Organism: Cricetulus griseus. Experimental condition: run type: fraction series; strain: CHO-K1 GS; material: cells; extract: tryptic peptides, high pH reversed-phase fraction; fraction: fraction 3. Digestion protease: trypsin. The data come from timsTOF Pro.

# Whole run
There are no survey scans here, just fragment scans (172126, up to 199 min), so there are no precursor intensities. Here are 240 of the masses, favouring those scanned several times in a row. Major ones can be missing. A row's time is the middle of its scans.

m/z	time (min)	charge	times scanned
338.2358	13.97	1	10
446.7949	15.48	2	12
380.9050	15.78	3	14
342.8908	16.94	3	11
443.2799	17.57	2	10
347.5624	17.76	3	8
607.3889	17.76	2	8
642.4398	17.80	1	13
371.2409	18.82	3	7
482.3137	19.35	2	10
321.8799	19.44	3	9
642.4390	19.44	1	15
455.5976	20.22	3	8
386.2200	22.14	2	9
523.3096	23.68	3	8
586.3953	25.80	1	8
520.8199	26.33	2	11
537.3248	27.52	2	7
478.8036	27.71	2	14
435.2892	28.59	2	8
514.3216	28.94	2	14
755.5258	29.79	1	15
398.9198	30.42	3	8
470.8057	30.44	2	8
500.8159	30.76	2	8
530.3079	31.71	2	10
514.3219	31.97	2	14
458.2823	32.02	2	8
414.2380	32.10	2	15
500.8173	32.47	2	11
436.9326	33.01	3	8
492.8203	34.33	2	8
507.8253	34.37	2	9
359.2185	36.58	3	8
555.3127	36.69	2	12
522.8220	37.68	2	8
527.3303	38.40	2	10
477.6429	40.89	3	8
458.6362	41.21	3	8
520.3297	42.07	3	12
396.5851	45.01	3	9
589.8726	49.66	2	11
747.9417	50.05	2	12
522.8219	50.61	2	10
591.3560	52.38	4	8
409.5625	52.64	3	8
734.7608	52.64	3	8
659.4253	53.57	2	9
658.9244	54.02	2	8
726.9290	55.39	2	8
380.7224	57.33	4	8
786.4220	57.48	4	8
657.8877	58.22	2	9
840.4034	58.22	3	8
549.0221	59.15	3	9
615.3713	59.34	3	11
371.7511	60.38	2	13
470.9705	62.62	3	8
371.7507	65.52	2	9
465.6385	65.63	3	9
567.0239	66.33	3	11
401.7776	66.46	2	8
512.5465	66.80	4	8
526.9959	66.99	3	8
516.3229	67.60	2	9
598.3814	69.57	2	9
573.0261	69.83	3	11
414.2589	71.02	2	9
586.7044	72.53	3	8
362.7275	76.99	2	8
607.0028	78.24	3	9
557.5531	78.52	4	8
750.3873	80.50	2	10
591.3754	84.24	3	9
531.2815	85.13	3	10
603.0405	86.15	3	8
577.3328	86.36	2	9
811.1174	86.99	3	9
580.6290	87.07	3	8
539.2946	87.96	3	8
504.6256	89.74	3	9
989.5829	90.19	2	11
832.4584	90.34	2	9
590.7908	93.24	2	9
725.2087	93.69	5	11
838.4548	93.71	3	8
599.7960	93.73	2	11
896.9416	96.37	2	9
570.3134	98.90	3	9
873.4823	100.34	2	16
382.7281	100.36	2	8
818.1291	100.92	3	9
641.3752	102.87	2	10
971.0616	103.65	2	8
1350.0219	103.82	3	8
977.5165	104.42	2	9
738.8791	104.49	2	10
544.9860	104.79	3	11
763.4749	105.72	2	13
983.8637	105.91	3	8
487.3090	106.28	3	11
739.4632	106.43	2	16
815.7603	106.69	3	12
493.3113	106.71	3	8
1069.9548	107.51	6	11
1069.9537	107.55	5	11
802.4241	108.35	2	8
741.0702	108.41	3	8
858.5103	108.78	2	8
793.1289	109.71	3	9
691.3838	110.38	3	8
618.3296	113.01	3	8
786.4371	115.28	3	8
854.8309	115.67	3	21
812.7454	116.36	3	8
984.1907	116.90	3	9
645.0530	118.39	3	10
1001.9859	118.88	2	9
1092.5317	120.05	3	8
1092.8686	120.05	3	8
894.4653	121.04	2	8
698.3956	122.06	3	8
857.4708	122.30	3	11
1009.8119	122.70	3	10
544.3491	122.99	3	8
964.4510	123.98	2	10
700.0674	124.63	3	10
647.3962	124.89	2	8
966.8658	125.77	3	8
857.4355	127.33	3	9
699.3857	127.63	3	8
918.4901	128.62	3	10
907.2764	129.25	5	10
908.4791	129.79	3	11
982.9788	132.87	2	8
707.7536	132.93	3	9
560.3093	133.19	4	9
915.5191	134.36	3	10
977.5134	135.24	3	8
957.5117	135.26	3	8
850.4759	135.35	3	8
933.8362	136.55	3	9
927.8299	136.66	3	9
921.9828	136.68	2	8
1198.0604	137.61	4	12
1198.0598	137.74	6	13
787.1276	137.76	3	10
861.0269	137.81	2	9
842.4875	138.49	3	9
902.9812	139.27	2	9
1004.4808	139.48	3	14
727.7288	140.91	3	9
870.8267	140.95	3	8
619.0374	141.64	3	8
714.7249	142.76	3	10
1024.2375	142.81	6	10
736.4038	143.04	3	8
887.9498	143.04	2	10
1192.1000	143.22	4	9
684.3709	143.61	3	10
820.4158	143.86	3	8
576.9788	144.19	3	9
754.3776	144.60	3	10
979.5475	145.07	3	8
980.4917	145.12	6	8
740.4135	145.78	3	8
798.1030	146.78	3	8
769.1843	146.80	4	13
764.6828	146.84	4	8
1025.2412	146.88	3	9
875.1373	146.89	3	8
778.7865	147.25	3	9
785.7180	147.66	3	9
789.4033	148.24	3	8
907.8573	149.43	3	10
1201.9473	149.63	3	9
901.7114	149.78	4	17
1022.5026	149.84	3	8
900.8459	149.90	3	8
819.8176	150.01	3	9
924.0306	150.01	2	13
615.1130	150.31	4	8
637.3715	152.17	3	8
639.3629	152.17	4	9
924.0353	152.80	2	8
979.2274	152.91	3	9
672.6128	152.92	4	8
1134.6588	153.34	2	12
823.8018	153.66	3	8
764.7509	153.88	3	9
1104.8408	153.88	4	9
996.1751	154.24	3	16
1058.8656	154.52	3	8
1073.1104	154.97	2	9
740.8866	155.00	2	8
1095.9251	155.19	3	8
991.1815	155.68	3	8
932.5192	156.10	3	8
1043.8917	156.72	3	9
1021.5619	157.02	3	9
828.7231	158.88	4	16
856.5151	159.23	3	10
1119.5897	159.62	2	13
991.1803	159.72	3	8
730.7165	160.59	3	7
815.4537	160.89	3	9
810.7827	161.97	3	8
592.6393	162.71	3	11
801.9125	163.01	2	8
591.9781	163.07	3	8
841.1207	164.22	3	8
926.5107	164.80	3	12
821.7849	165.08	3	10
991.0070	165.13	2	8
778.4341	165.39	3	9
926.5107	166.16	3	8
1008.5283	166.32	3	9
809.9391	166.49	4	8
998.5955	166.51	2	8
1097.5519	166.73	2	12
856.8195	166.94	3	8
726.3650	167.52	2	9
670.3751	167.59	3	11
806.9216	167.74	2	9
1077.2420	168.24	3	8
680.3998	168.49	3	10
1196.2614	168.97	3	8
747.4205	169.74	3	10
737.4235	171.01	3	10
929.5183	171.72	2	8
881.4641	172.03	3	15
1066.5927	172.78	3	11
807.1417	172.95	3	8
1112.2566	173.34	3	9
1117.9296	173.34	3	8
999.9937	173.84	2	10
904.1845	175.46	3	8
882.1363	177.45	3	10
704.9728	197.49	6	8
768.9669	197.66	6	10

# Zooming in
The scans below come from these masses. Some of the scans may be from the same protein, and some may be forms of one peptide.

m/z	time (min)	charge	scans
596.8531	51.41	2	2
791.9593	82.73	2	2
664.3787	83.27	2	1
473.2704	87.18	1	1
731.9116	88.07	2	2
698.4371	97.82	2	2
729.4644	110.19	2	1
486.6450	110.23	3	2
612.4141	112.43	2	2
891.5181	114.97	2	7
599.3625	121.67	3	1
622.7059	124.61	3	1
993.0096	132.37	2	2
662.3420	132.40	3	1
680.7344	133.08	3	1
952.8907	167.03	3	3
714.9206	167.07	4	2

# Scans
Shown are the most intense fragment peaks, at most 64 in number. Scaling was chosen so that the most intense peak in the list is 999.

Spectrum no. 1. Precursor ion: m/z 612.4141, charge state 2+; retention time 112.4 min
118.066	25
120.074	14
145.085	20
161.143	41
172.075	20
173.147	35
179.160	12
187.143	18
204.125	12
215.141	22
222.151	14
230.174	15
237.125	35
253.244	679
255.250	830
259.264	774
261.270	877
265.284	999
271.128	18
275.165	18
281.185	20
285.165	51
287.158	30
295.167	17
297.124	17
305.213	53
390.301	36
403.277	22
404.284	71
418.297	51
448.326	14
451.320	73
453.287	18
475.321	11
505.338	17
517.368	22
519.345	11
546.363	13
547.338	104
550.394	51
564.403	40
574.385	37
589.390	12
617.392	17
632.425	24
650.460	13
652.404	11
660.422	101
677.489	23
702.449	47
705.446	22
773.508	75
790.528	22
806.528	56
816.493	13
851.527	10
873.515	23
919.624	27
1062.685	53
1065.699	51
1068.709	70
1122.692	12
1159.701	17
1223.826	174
Rank 1: not identified

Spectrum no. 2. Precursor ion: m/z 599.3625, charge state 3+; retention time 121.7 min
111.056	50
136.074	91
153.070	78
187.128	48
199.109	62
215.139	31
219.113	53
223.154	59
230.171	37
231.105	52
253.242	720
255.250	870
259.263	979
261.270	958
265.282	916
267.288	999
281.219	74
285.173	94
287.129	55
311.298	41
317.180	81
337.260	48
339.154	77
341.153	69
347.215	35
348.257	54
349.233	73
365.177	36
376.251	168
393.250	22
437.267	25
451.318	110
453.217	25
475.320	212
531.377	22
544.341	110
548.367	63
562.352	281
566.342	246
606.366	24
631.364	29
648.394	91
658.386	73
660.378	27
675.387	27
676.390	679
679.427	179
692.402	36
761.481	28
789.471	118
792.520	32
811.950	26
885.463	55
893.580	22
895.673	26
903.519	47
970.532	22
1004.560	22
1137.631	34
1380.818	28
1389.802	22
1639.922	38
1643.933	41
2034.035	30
Rank 1: (tmtpro)-AVSNINTLLDK(tmtpro)
Assignment confidence: high, 99%
Next best: none
Fragment annotation: 348.257: a1 | 376.251: b1 | 451.318: y1 | 475.320: b2 | 544.341: b3-18 | 562.352: b3 | 566.342: y2 | 648.394: a4 | 658.386: b4-18 | 676.390: b4 | 679.427: y3 | 761.481: a5 | 789.471: b5 | 792.520: y4 | 893.580: y5 | 903.519: b6 | 1004.560: b7

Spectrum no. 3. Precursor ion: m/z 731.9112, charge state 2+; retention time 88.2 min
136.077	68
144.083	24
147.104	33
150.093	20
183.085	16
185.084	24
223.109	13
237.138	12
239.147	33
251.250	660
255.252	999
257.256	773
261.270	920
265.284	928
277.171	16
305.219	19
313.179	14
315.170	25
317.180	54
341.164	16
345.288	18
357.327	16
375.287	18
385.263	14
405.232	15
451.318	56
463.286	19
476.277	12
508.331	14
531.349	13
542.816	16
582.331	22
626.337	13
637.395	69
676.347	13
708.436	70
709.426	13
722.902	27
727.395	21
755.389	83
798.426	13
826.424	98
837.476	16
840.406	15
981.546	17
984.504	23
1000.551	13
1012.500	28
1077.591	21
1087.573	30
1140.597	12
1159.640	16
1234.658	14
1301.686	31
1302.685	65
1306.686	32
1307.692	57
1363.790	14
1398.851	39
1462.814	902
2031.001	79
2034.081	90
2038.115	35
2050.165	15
Rank 1: (tmtpro)-ASYEAWK(tmtpro)
Assignment confidence: fairly high, 90%
Next best: none
Fragment annotation: 136.077: imm. Y | 451.318: y1 | 463.286: b2 | 626.337: b3 | 637.395: y2 | 708.436: y3 | 722.902: p-18^2 | 727.395: a4 | 755.389: b4 | 798.426: a5 | 826.424: b5 | 837.476: y4 | 984.504: a6 | 1000.551: y5 | 1012.500: b6 | 1087.573: y6 | 1462.814: p

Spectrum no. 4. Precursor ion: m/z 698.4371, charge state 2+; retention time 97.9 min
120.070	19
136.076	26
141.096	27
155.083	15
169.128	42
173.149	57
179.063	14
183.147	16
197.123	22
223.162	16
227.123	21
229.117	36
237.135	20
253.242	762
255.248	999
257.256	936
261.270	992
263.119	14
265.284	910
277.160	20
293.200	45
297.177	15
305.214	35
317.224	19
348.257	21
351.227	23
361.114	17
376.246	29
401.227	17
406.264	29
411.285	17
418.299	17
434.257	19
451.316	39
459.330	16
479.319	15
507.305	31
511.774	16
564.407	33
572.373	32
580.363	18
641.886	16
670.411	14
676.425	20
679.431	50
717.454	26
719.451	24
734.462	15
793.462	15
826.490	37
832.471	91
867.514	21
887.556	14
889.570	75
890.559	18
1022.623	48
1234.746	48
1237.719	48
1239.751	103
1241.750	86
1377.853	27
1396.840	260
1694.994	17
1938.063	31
Rank 1: (tmtpro)-TTPLDLK(tmtpro)
Assignment confidence: fairly high, 90%
Next best: none
Fragment annotation: 305.214: intact tag | 406.264: b1 | 451.316: y1 | 479.319: a2 | 507.305: b2 | 564.407: y2 | 679.431: y3 | 717.454: b4 | 832.471: b5 | 889.570: y5

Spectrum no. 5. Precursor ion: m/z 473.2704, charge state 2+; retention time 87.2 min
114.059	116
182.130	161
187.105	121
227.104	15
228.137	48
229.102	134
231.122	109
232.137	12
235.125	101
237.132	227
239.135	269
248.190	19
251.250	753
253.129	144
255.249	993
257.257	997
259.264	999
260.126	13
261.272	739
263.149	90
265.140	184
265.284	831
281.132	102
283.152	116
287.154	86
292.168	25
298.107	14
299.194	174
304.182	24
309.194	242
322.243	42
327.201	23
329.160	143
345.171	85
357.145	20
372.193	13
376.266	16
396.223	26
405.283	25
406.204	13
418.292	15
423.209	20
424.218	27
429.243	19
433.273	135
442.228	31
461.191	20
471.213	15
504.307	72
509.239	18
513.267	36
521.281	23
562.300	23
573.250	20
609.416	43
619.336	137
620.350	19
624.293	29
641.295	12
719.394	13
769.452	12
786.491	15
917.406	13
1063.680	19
Rank 1: (tmtpro)-AGAPPAAS
Assignment confidence: low, 55%
Next best: none
Fragment annotation: 345.171: y4 | 405.283: a2 | 424.218: y5-18 | 433.273: b2 | 442.228: y5 | 504.307: b3 | 513.267: y6 | 769.452: b6

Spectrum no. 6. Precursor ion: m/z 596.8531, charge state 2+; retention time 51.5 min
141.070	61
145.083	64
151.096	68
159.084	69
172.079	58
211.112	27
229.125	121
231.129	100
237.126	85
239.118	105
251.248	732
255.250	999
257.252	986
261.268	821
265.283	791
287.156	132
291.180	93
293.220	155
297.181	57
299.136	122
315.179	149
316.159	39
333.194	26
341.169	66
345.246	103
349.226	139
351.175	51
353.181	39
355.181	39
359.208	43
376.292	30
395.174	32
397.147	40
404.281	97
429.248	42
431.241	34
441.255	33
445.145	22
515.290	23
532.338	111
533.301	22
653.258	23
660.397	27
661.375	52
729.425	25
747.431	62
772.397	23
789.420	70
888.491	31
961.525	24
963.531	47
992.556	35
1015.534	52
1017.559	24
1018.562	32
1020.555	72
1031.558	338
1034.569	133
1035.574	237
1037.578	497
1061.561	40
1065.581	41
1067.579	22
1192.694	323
Rank 1: (tmtpro)-VQQSLGTR
Assignment confidence: fairly high, 90%
Next best: none
Fragment annotation: 315.179: y3-18 | 316.159: y3-17 | 376.292: a1 | 404.281: b1 | 429.248: y4-17 | 515.290: y5-18 | 532.338: b2 | 533.301: y5 | 660.397: b3 | 729.425: b4-18 | 747.431: b4 | 772.397: y7-17 | 789.420: y7 | 1192.694: p

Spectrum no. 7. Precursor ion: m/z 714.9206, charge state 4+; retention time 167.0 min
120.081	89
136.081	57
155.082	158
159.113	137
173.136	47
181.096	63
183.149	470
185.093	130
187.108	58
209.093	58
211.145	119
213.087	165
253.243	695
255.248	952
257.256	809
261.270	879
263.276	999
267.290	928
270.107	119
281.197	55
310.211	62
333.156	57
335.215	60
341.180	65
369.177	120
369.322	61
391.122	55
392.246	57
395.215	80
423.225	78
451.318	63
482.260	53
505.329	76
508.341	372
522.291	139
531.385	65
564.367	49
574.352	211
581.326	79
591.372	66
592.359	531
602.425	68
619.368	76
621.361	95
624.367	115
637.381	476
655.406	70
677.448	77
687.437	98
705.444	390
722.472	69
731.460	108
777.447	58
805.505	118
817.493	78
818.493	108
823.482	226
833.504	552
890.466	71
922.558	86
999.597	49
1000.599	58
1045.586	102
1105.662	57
Rank 1: (tmtpro)-SLSLQPDPIVVPGDVIVSVEGK(tmtpro)
Assignment confidence: high, 99%
Next best: none
Fragment annotation: 270.107: PGD internal | 310.211: PIV internal | 369.177: VPGD internal | 392.246: b1 | 423.225: PDPI internal | 451.318: y1 | 482.260: PGDVI internal | 505.329: b2 | 508.341: y2 | 522.291: PDPIV internal | 564.367: a3 | 574.352: b3-18 | 581.326: PGDVIV internal | 592.359: b3 | 619.368: y3-18 | 621.361: PDPIVV internal | 637.381: y3 | 677.448: a4 | 687.437: b4-18 | 705.444: b4 | 805.505: a5 | 823.482: y5 | 833.504: b5 | 922.558: y6 | 1045.586: b7

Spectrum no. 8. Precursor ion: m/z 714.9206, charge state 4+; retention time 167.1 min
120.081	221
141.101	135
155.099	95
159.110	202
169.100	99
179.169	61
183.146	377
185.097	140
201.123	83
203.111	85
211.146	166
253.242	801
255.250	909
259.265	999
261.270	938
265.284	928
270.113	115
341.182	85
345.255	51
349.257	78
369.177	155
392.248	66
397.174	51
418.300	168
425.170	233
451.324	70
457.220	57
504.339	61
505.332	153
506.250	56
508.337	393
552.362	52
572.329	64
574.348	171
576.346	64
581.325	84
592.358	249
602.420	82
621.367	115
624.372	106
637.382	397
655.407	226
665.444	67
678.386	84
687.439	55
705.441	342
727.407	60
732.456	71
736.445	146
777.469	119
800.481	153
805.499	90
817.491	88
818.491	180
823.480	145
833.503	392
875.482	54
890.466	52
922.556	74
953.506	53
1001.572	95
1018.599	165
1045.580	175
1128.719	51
Same precursor as scan 7 and at about the same time. Shared peaks include that scan's b4, b5, b7, y1, y2, y3, y5 and y6.
Rank 1: (tmtpro)-SLSLQPDPIVVPGDVIVSVEGK(tmtpro)
Assignment confidence: high, 99%
Next best: none
Fragment annotation: 369.177: VPGD internal | 392.248: b1 | 451.324: y1 | 505.332: b2 | 508.337: y2 | 574.348: b3-18 | 581.325: PGDVIV internal | 592.358: b3 | 637.382: y3 | 687.439: b4-18 | 705.441: b4 | 736.445: y4 | 823.480: y5 | 833.503: b5 | 922.556: y6 | 1018.599: y7-17 | 1045.580: b7

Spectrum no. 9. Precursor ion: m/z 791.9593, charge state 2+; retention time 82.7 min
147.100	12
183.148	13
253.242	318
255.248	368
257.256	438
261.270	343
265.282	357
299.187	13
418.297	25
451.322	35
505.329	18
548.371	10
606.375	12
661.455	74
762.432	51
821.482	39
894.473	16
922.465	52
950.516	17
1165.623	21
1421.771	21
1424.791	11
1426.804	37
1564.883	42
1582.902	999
Rank 1: (tmtpro)-LSQEC(cam)PIK(tmtpro)
Assignment confidence: fairly high, 90%
Next best: none
Fragment annotation: 418.297: b1 | 451.322: y1 | 505.329: b2 | 661.455: y3 | 762.432: b4 | 821.482: y4 | 922.465: b5 | 950.516: y5 | 1165.623: y7 | 1582.902: p

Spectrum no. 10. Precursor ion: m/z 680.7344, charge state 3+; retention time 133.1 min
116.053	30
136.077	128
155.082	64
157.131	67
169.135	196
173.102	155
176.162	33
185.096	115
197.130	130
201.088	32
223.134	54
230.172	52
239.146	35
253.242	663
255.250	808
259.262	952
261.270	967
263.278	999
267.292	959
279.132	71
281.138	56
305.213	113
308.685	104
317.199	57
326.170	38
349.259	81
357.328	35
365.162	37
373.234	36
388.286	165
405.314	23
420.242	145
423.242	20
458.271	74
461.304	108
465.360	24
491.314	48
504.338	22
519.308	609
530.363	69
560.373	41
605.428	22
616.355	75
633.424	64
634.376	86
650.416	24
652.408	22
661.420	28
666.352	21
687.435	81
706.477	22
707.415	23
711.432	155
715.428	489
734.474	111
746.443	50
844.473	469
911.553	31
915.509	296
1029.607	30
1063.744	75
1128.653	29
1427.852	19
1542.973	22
Rank 1: (tmtpro)-DVPVEALTTVK(tmtpro)PY
Assignment confidence: high, 99%
Next best: none
Fragment annotation: 136.077: imm. Y | 279.132: y2 | 305.213: intact tag | 326.170: PVE internal | 420.242: b1 | 491.314: a2 | 519.308: b2 | 616.355: b3 | 633.424: TVK(tmtpro) internal | 687.435: a4 | 711.432: y3 | 715.428: b4 | 734.474: TTVK(tmtpro) internal | 844.473: b5 | 911.553: y5 | 915.509: b6

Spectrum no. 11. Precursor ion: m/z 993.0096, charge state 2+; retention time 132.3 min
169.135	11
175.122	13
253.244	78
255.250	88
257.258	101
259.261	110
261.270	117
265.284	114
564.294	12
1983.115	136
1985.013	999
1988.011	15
Rank 1: (tmtpro)-SGDYAC(cam)IFLPEPVGR
Assignment confidence: low, 60%
Next best: none
Fragment annotation: 175.122: y1 | 564.294: b3 | 1985.013: p

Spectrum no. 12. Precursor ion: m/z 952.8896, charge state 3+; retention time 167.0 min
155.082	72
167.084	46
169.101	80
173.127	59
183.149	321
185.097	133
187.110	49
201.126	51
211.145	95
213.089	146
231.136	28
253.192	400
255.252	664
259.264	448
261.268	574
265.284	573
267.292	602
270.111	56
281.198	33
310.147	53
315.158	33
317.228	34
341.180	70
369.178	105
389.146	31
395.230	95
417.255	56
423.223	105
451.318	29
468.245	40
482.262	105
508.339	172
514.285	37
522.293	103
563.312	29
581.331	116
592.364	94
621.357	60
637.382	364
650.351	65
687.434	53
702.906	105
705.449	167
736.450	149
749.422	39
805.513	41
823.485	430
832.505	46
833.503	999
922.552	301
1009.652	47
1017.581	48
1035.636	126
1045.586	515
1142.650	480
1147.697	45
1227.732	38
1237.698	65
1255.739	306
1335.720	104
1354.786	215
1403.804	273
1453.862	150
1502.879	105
Same neutral mass as scan 7, in a different charge state and at about the same time. Recurring here: that scan's b4, b5, b7, y1, y2, y3, y5 and y6.
Rank 1: (tmtpro)-SLSLQPDPIVVPGDVIVSVEGK(tmtpro)
Assignment confidence: high, 99%
Next best: none
Fragment annotation: 155.082: PG internal | 183.149: PI-28 internal | 211.145: PI internal | 213.089: PD internal | 369.178: VPGD internal | 423.223: PDPI internal | 451.318: y1 | 482.262: PGDVI internal | 508.339: y2 | 522.293: PDPIV internal | 581.331: PGDVIV internal | 592.364: b3 | 621.357: PDPIVV internal | 637.382: y3 | 687.434: b4-18 | 705.449: b4 | 736.450: y4 | 805.513: a5 | 823.485: y5 | 833.503: b5 | 922.552: y6 | 1035.636: y7 | 1045.586: b7 | 1142.650: b8 | 1227.732: a9 | 1237.698: b9-18 | 1255.739: b9 | 1354.786: b10 | 1403.804: y11 | 1453.862: b11 | 1502.879: y12

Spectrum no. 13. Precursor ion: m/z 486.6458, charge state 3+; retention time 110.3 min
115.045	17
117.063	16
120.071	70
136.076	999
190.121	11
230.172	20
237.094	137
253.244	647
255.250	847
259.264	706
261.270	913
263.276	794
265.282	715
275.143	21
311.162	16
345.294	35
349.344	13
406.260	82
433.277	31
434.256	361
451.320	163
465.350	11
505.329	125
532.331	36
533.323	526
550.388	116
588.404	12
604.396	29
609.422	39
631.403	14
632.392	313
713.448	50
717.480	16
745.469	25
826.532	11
Rank 1: (tmtpro)-EVVLYVK(tmtpro)
Assignment confidence: high, 99%
Next best: none
Fragment annotation: 136.076: imm. Y | 406.260: a1 | 434.256: b1 | 451.320: y1 | 505.329: a2 | 533.323: b2 | 550.388: y2 | 604.396: a3 | 632.392: b3 | 713.448: y3 | 717.480: a4 | 745.469: b4 | 826.532: y4

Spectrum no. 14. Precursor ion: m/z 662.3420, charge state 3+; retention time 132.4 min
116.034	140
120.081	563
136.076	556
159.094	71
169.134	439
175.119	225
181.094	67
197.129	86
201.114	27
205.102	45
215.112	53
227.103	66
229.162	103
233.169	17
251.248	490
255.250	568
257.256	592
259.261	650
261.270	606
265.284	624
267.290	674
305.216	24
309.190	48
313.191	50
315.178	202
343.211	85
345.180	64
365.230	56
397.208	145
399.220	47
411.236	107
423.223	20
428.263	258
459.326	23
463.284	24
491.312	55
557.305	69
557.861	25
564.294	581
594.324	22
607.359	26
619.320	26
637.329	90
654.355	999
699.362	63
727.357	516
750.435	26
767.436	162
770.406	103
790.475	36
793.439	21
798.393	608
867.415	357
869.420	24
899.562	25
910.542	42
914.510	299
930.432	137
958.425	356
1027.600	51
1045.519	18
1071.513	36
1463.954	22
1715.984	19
Rank 1: (tmtpro)-SGDYAC(cam)IFLPEPVGR
Assignment confidence: high, 99%
Next best: none
Fragment annotation: 120.081: imm. F | 136.076: imm. Y | 169.134: PV-28 internal | 175.119: y1 | 197.129: PV internal | 215.112: y2-17 | 227.103: PE internal | 305.216: intact tag | 411.236: y4-17 | 423.223: PEPV internal | 428.263: y4 | 557.305: y5 | 564.294: b3 | 594.324: y10^2 | 637.329: y6-17 | 654.355: y6 | 699.362: a4 | 727.357: b4 | 767.436: y7 | 770.406: a5 | 798.393: b5 | 914.510: y8 | 930.432: a6 | 958.425: b6 | 1027.600: y9 | 1071.513: b7

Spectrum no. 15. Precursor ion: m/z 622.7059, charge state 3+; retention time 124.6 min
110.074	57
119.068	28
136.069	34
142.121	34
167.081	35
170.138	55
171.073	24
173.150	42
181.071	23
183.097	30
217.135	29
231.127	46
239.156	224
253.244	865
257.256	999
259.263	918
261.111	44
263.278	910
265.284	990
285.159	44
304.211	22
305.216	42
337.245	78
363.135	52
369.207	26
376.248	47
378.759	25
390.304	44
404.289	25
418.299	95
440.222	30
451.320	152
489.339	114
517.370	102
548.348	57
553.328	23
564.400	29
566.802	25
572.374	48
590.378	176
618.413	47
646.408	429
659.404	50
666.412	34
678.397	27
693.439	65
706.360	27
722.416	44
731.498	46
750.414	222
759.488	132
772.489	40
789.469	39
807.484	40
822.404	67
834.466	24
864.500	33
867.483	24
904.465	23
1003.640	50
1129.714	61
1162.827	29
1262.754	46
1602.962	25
Rank 1: (tmtpro)-ALTC(cam)IPVNELK(tmtpro)
Assignment confidence: fairly high, 90%
Next best: none
Fragment annotation: 376.248: b1 | 451.320: y1 | 489.339: b2 | 564.400: y2 | 572.374: b3-18 | 590.378: b3 | 693.439: y3 | 722.416: a4 | 750.414: b4 | 789.469: y4-18 | 807.484: y4

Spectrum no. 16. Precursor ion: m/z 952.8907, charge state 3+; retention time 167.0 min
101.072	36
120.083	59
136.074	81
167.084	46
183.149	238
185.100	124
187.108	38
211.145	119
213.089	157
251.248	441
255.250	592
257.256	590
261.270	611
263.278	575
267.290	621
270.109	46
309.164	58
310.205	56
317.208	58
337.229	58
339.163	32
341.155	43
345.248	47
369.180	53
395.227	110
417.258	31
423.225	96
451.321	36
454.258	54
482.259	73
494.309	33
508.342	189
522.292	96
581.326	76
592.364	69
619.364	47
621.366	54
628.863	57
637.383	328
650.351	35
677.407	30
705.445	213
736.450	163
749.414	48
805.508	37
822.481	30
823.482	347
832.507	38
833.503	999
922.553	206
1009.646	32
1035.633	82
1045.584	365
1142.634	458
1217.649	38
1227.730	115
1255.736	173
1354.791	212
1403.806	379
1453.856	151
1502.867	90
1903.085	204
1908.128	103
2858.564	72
Same neutral mass as scan 7, in a different charge state and at about the same time. The peaks in common include that scan's b4, b5, b7, y1, y2, y3, y5 and y6.
Rank 1: (tmtpro)-SLSLQPDPIVVPGDVIVSVEGK(tmtpro)
Assignment confidence: high, 99%
Next best: none
Fragment annotation: 101.072: imm. Q | 183.149: PI-28 internal | 187.108: VS internal | 211.145: PI internal | 270.109: PGD internal | 423.225: PDPI internal | 451.321: y1 | 482.259: PGDVI internal | 508.342: y2 | 522.292: PDPIV internal | 581.326: PGDVIV internal | 592.364: b3 | 637.383: y3 | 705.445: b4 | 736.450: y4 | 805.508: a5 | 822.481: y21^3 | 823.482: y5 | 833.503: b5 | 922.553: y6 | 1035.633: y7 | 1045.584: b7 | 1142.634: b8 | 1354.791: b10 | 1403.806: y11 | 1453.856: b11 | 1502.867: y12

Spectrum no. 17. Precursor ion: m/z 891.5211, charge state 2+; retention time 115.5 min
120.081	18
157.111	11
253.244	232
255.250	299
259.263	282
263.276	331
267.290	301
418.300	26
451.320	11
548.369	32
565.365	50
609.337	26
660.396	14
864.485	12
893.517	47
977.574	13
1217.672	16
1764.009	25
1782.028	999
Rank 1: (tmtpro)-NLQGFLEQPK(tmtpro)
Assignment confidence: fairly high, 90%
Next best: none
Fragment annotation: 120.081: imm. F | 451.320: y1 | 548.369: y2 | 660.396: b3 | 864.485: b5 | 977.574: b6 | 1782.028: p

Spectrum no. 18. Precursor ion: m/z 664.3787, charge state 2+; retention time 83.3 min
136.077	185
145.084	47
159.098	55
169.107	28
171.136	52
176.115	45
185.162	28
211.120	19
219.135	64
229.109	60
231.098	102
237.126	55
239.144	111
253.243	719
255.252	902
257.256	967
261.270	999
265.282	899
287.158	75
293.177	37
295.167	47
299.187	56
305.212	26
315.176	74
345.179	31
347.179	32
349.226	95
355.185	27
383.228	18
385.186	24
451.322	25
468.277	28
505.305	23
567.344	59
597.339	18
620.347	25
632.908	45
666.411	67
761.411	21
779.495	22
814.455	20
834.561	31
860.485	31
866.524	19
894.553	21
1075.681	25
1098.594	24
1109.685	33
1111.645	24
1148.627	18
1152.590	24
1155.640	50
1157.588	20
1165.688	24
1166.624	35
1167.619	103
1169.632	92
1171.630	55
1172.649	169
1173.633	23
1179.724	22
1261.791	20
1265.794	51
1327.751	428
Rank 1: (tmtpro)-YVVISTADR
Assignment confidence: fairly high, 90%
Next best: none
Fragment annotation: 136.077: imm. Y | 305.212: intact tag | 468.277: b1 | 567.344: b2 | 666.411: b3 | 761.411: y7 | 779.495: b4 | 860.485: y8 | 866.524: b5 | 1327.751: p

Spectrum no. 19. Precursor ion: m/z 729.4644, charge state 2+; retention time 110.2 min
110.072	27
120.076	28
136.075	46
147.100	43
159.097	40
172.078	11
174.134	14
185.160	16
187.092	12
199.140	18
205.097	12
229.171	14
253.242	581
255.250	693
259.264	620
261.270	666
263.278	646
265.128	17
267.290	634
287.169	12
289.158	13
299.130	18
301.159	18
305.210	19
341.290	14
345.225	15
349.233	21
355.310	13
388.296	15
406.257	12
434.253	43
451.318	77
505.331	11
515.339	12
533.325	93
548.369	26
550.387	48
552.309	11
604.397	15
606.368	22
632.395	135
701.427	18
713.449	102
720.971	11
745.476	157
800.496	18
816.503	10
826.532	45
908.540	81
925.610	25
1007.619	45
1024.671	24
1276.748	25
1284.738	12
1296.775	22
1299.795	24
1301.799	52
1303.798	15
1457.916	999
Same neutral mass as scan 13, in a different charge state and at about the same time. Shared peaks include scan 13's b1, b2, b3, b4, y1, y2, y3 and y4.
Rank 1: (tmtpro)-EVVLYVK(tmtpro)
Assignment confidence: fairly high, 90%
Next best: none
Fragment annotation: 136.075: imm. Y | 406.257: a1 | 434.253: b1 | 451.318: y1 | 505.331: a2 | 533.325: b2 | 550.387: y2 | 604.397: a3 | 632.395: b3 | 713.449: y3 | 745.476: b4 | 826.532: y4 | 908.540: b5 | 925.610: y5 | 1007.619: b6 | 1024.671: y6 | 1457.916: p

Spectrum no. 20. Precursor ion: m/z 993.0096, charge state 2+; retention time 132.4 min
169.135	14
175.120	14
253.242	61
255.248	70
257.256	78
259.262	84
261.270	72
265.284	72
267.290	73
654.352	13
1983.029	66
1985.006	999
Rank 1: (tmtpro)-SGDYAC(cam)IFLPEPVGR
Assignment confidence: low, 60%
Next best: none
Fragment annotation: 175.120: y1 | 654.352: y6 | 1985.006: p

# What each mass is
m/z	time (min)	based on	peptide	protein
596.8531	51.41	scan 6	(tmtpro)-VQQSLGTR	Bzw2
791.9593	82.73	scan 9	(tmtpro)-LSQEC(cam)PIK(tmtpro)	Bzw2
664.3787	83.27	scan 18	(tmtpro)-YVVISTADR	BSG
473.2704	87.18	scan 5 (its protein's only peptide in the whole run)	(tmtpro)-AGAPPAAS (uncertain)	Scarf2, if the peptide is right (rests on one peptide)
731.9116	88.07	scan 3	(tmtpro)-ASYEAWK(tmtpro)	Ubr4
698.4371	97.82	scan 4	(tmtpro)-TTPLDLK(tmtpro)	Ubr4
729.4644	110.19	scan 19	(tmtpro)-EVVLYVK(tmtpro)	Bzw2
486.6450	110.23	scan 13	(tmtpro)-EVVLYVK(tmtpro)	Bzw2
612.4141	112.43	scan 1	not assigned	-
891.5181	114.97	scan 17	(tmtpro)-NLQGFLEQPK(tmtpro)	Ubr4
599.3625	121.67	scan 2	(tmtpro)-AVSNINTLLDK(tmtpro)	Ubr4
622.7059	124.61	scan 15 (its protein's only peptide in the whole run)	(tmtpro)-ALTC(cam)IPVNELK(tmtpro)	Ngly1 (rests on one peptide)
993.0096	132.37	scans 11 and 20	(tmtpro)-SGDYAC(cam)IFLPEPVGR (uncertain)	BSG, if the peptide is right
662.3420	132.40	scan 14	(tmtpro)-SGDYAC(cam)IFLPEPVGR	BSG
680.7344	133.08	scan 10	(tmtpro)-DVPVEALTTVK(tmtpro)PY	Ubr4
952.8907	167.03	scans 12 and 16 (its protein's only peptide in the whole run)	(tmtpro)-SLSLQPDPIVVPGDVIVSVEGK(tmtpro)	Gm2a (rests on one peptide)
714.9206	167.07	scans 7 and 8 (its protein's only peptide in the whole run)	(tmtpro)-SLSLQPDPIVVPGDVIVSVEGK(tmtpro)	Gm2a (rests on one peptide)

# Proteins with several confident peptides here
- Scans 2, 3, 4, 10 and 17: 5 peptides of E3 ubiquitin-protein ligase UBR4 isoform X2 (Ubr4, A0A9J7FF48). These scans cover residues 3773-3783, 4086-4098, 4116-4122, 4166-4172 and 5063-5072 of its 5233 residues.
- Scans 6, 9, 13 and 19: 3 peptides of eIF5-mimic protein 1 (Bzw2, A0A3L7HHZ8). These scans cover residues 248-255 and 266-280 of its 419 residues.
- Scans 14 and 18: 2 peptides of Basigin (BSG, Q99PA3). These scans cover residues 61-75 and 138-146 of its 249 residues. Scans 11 and 20 may belong here too.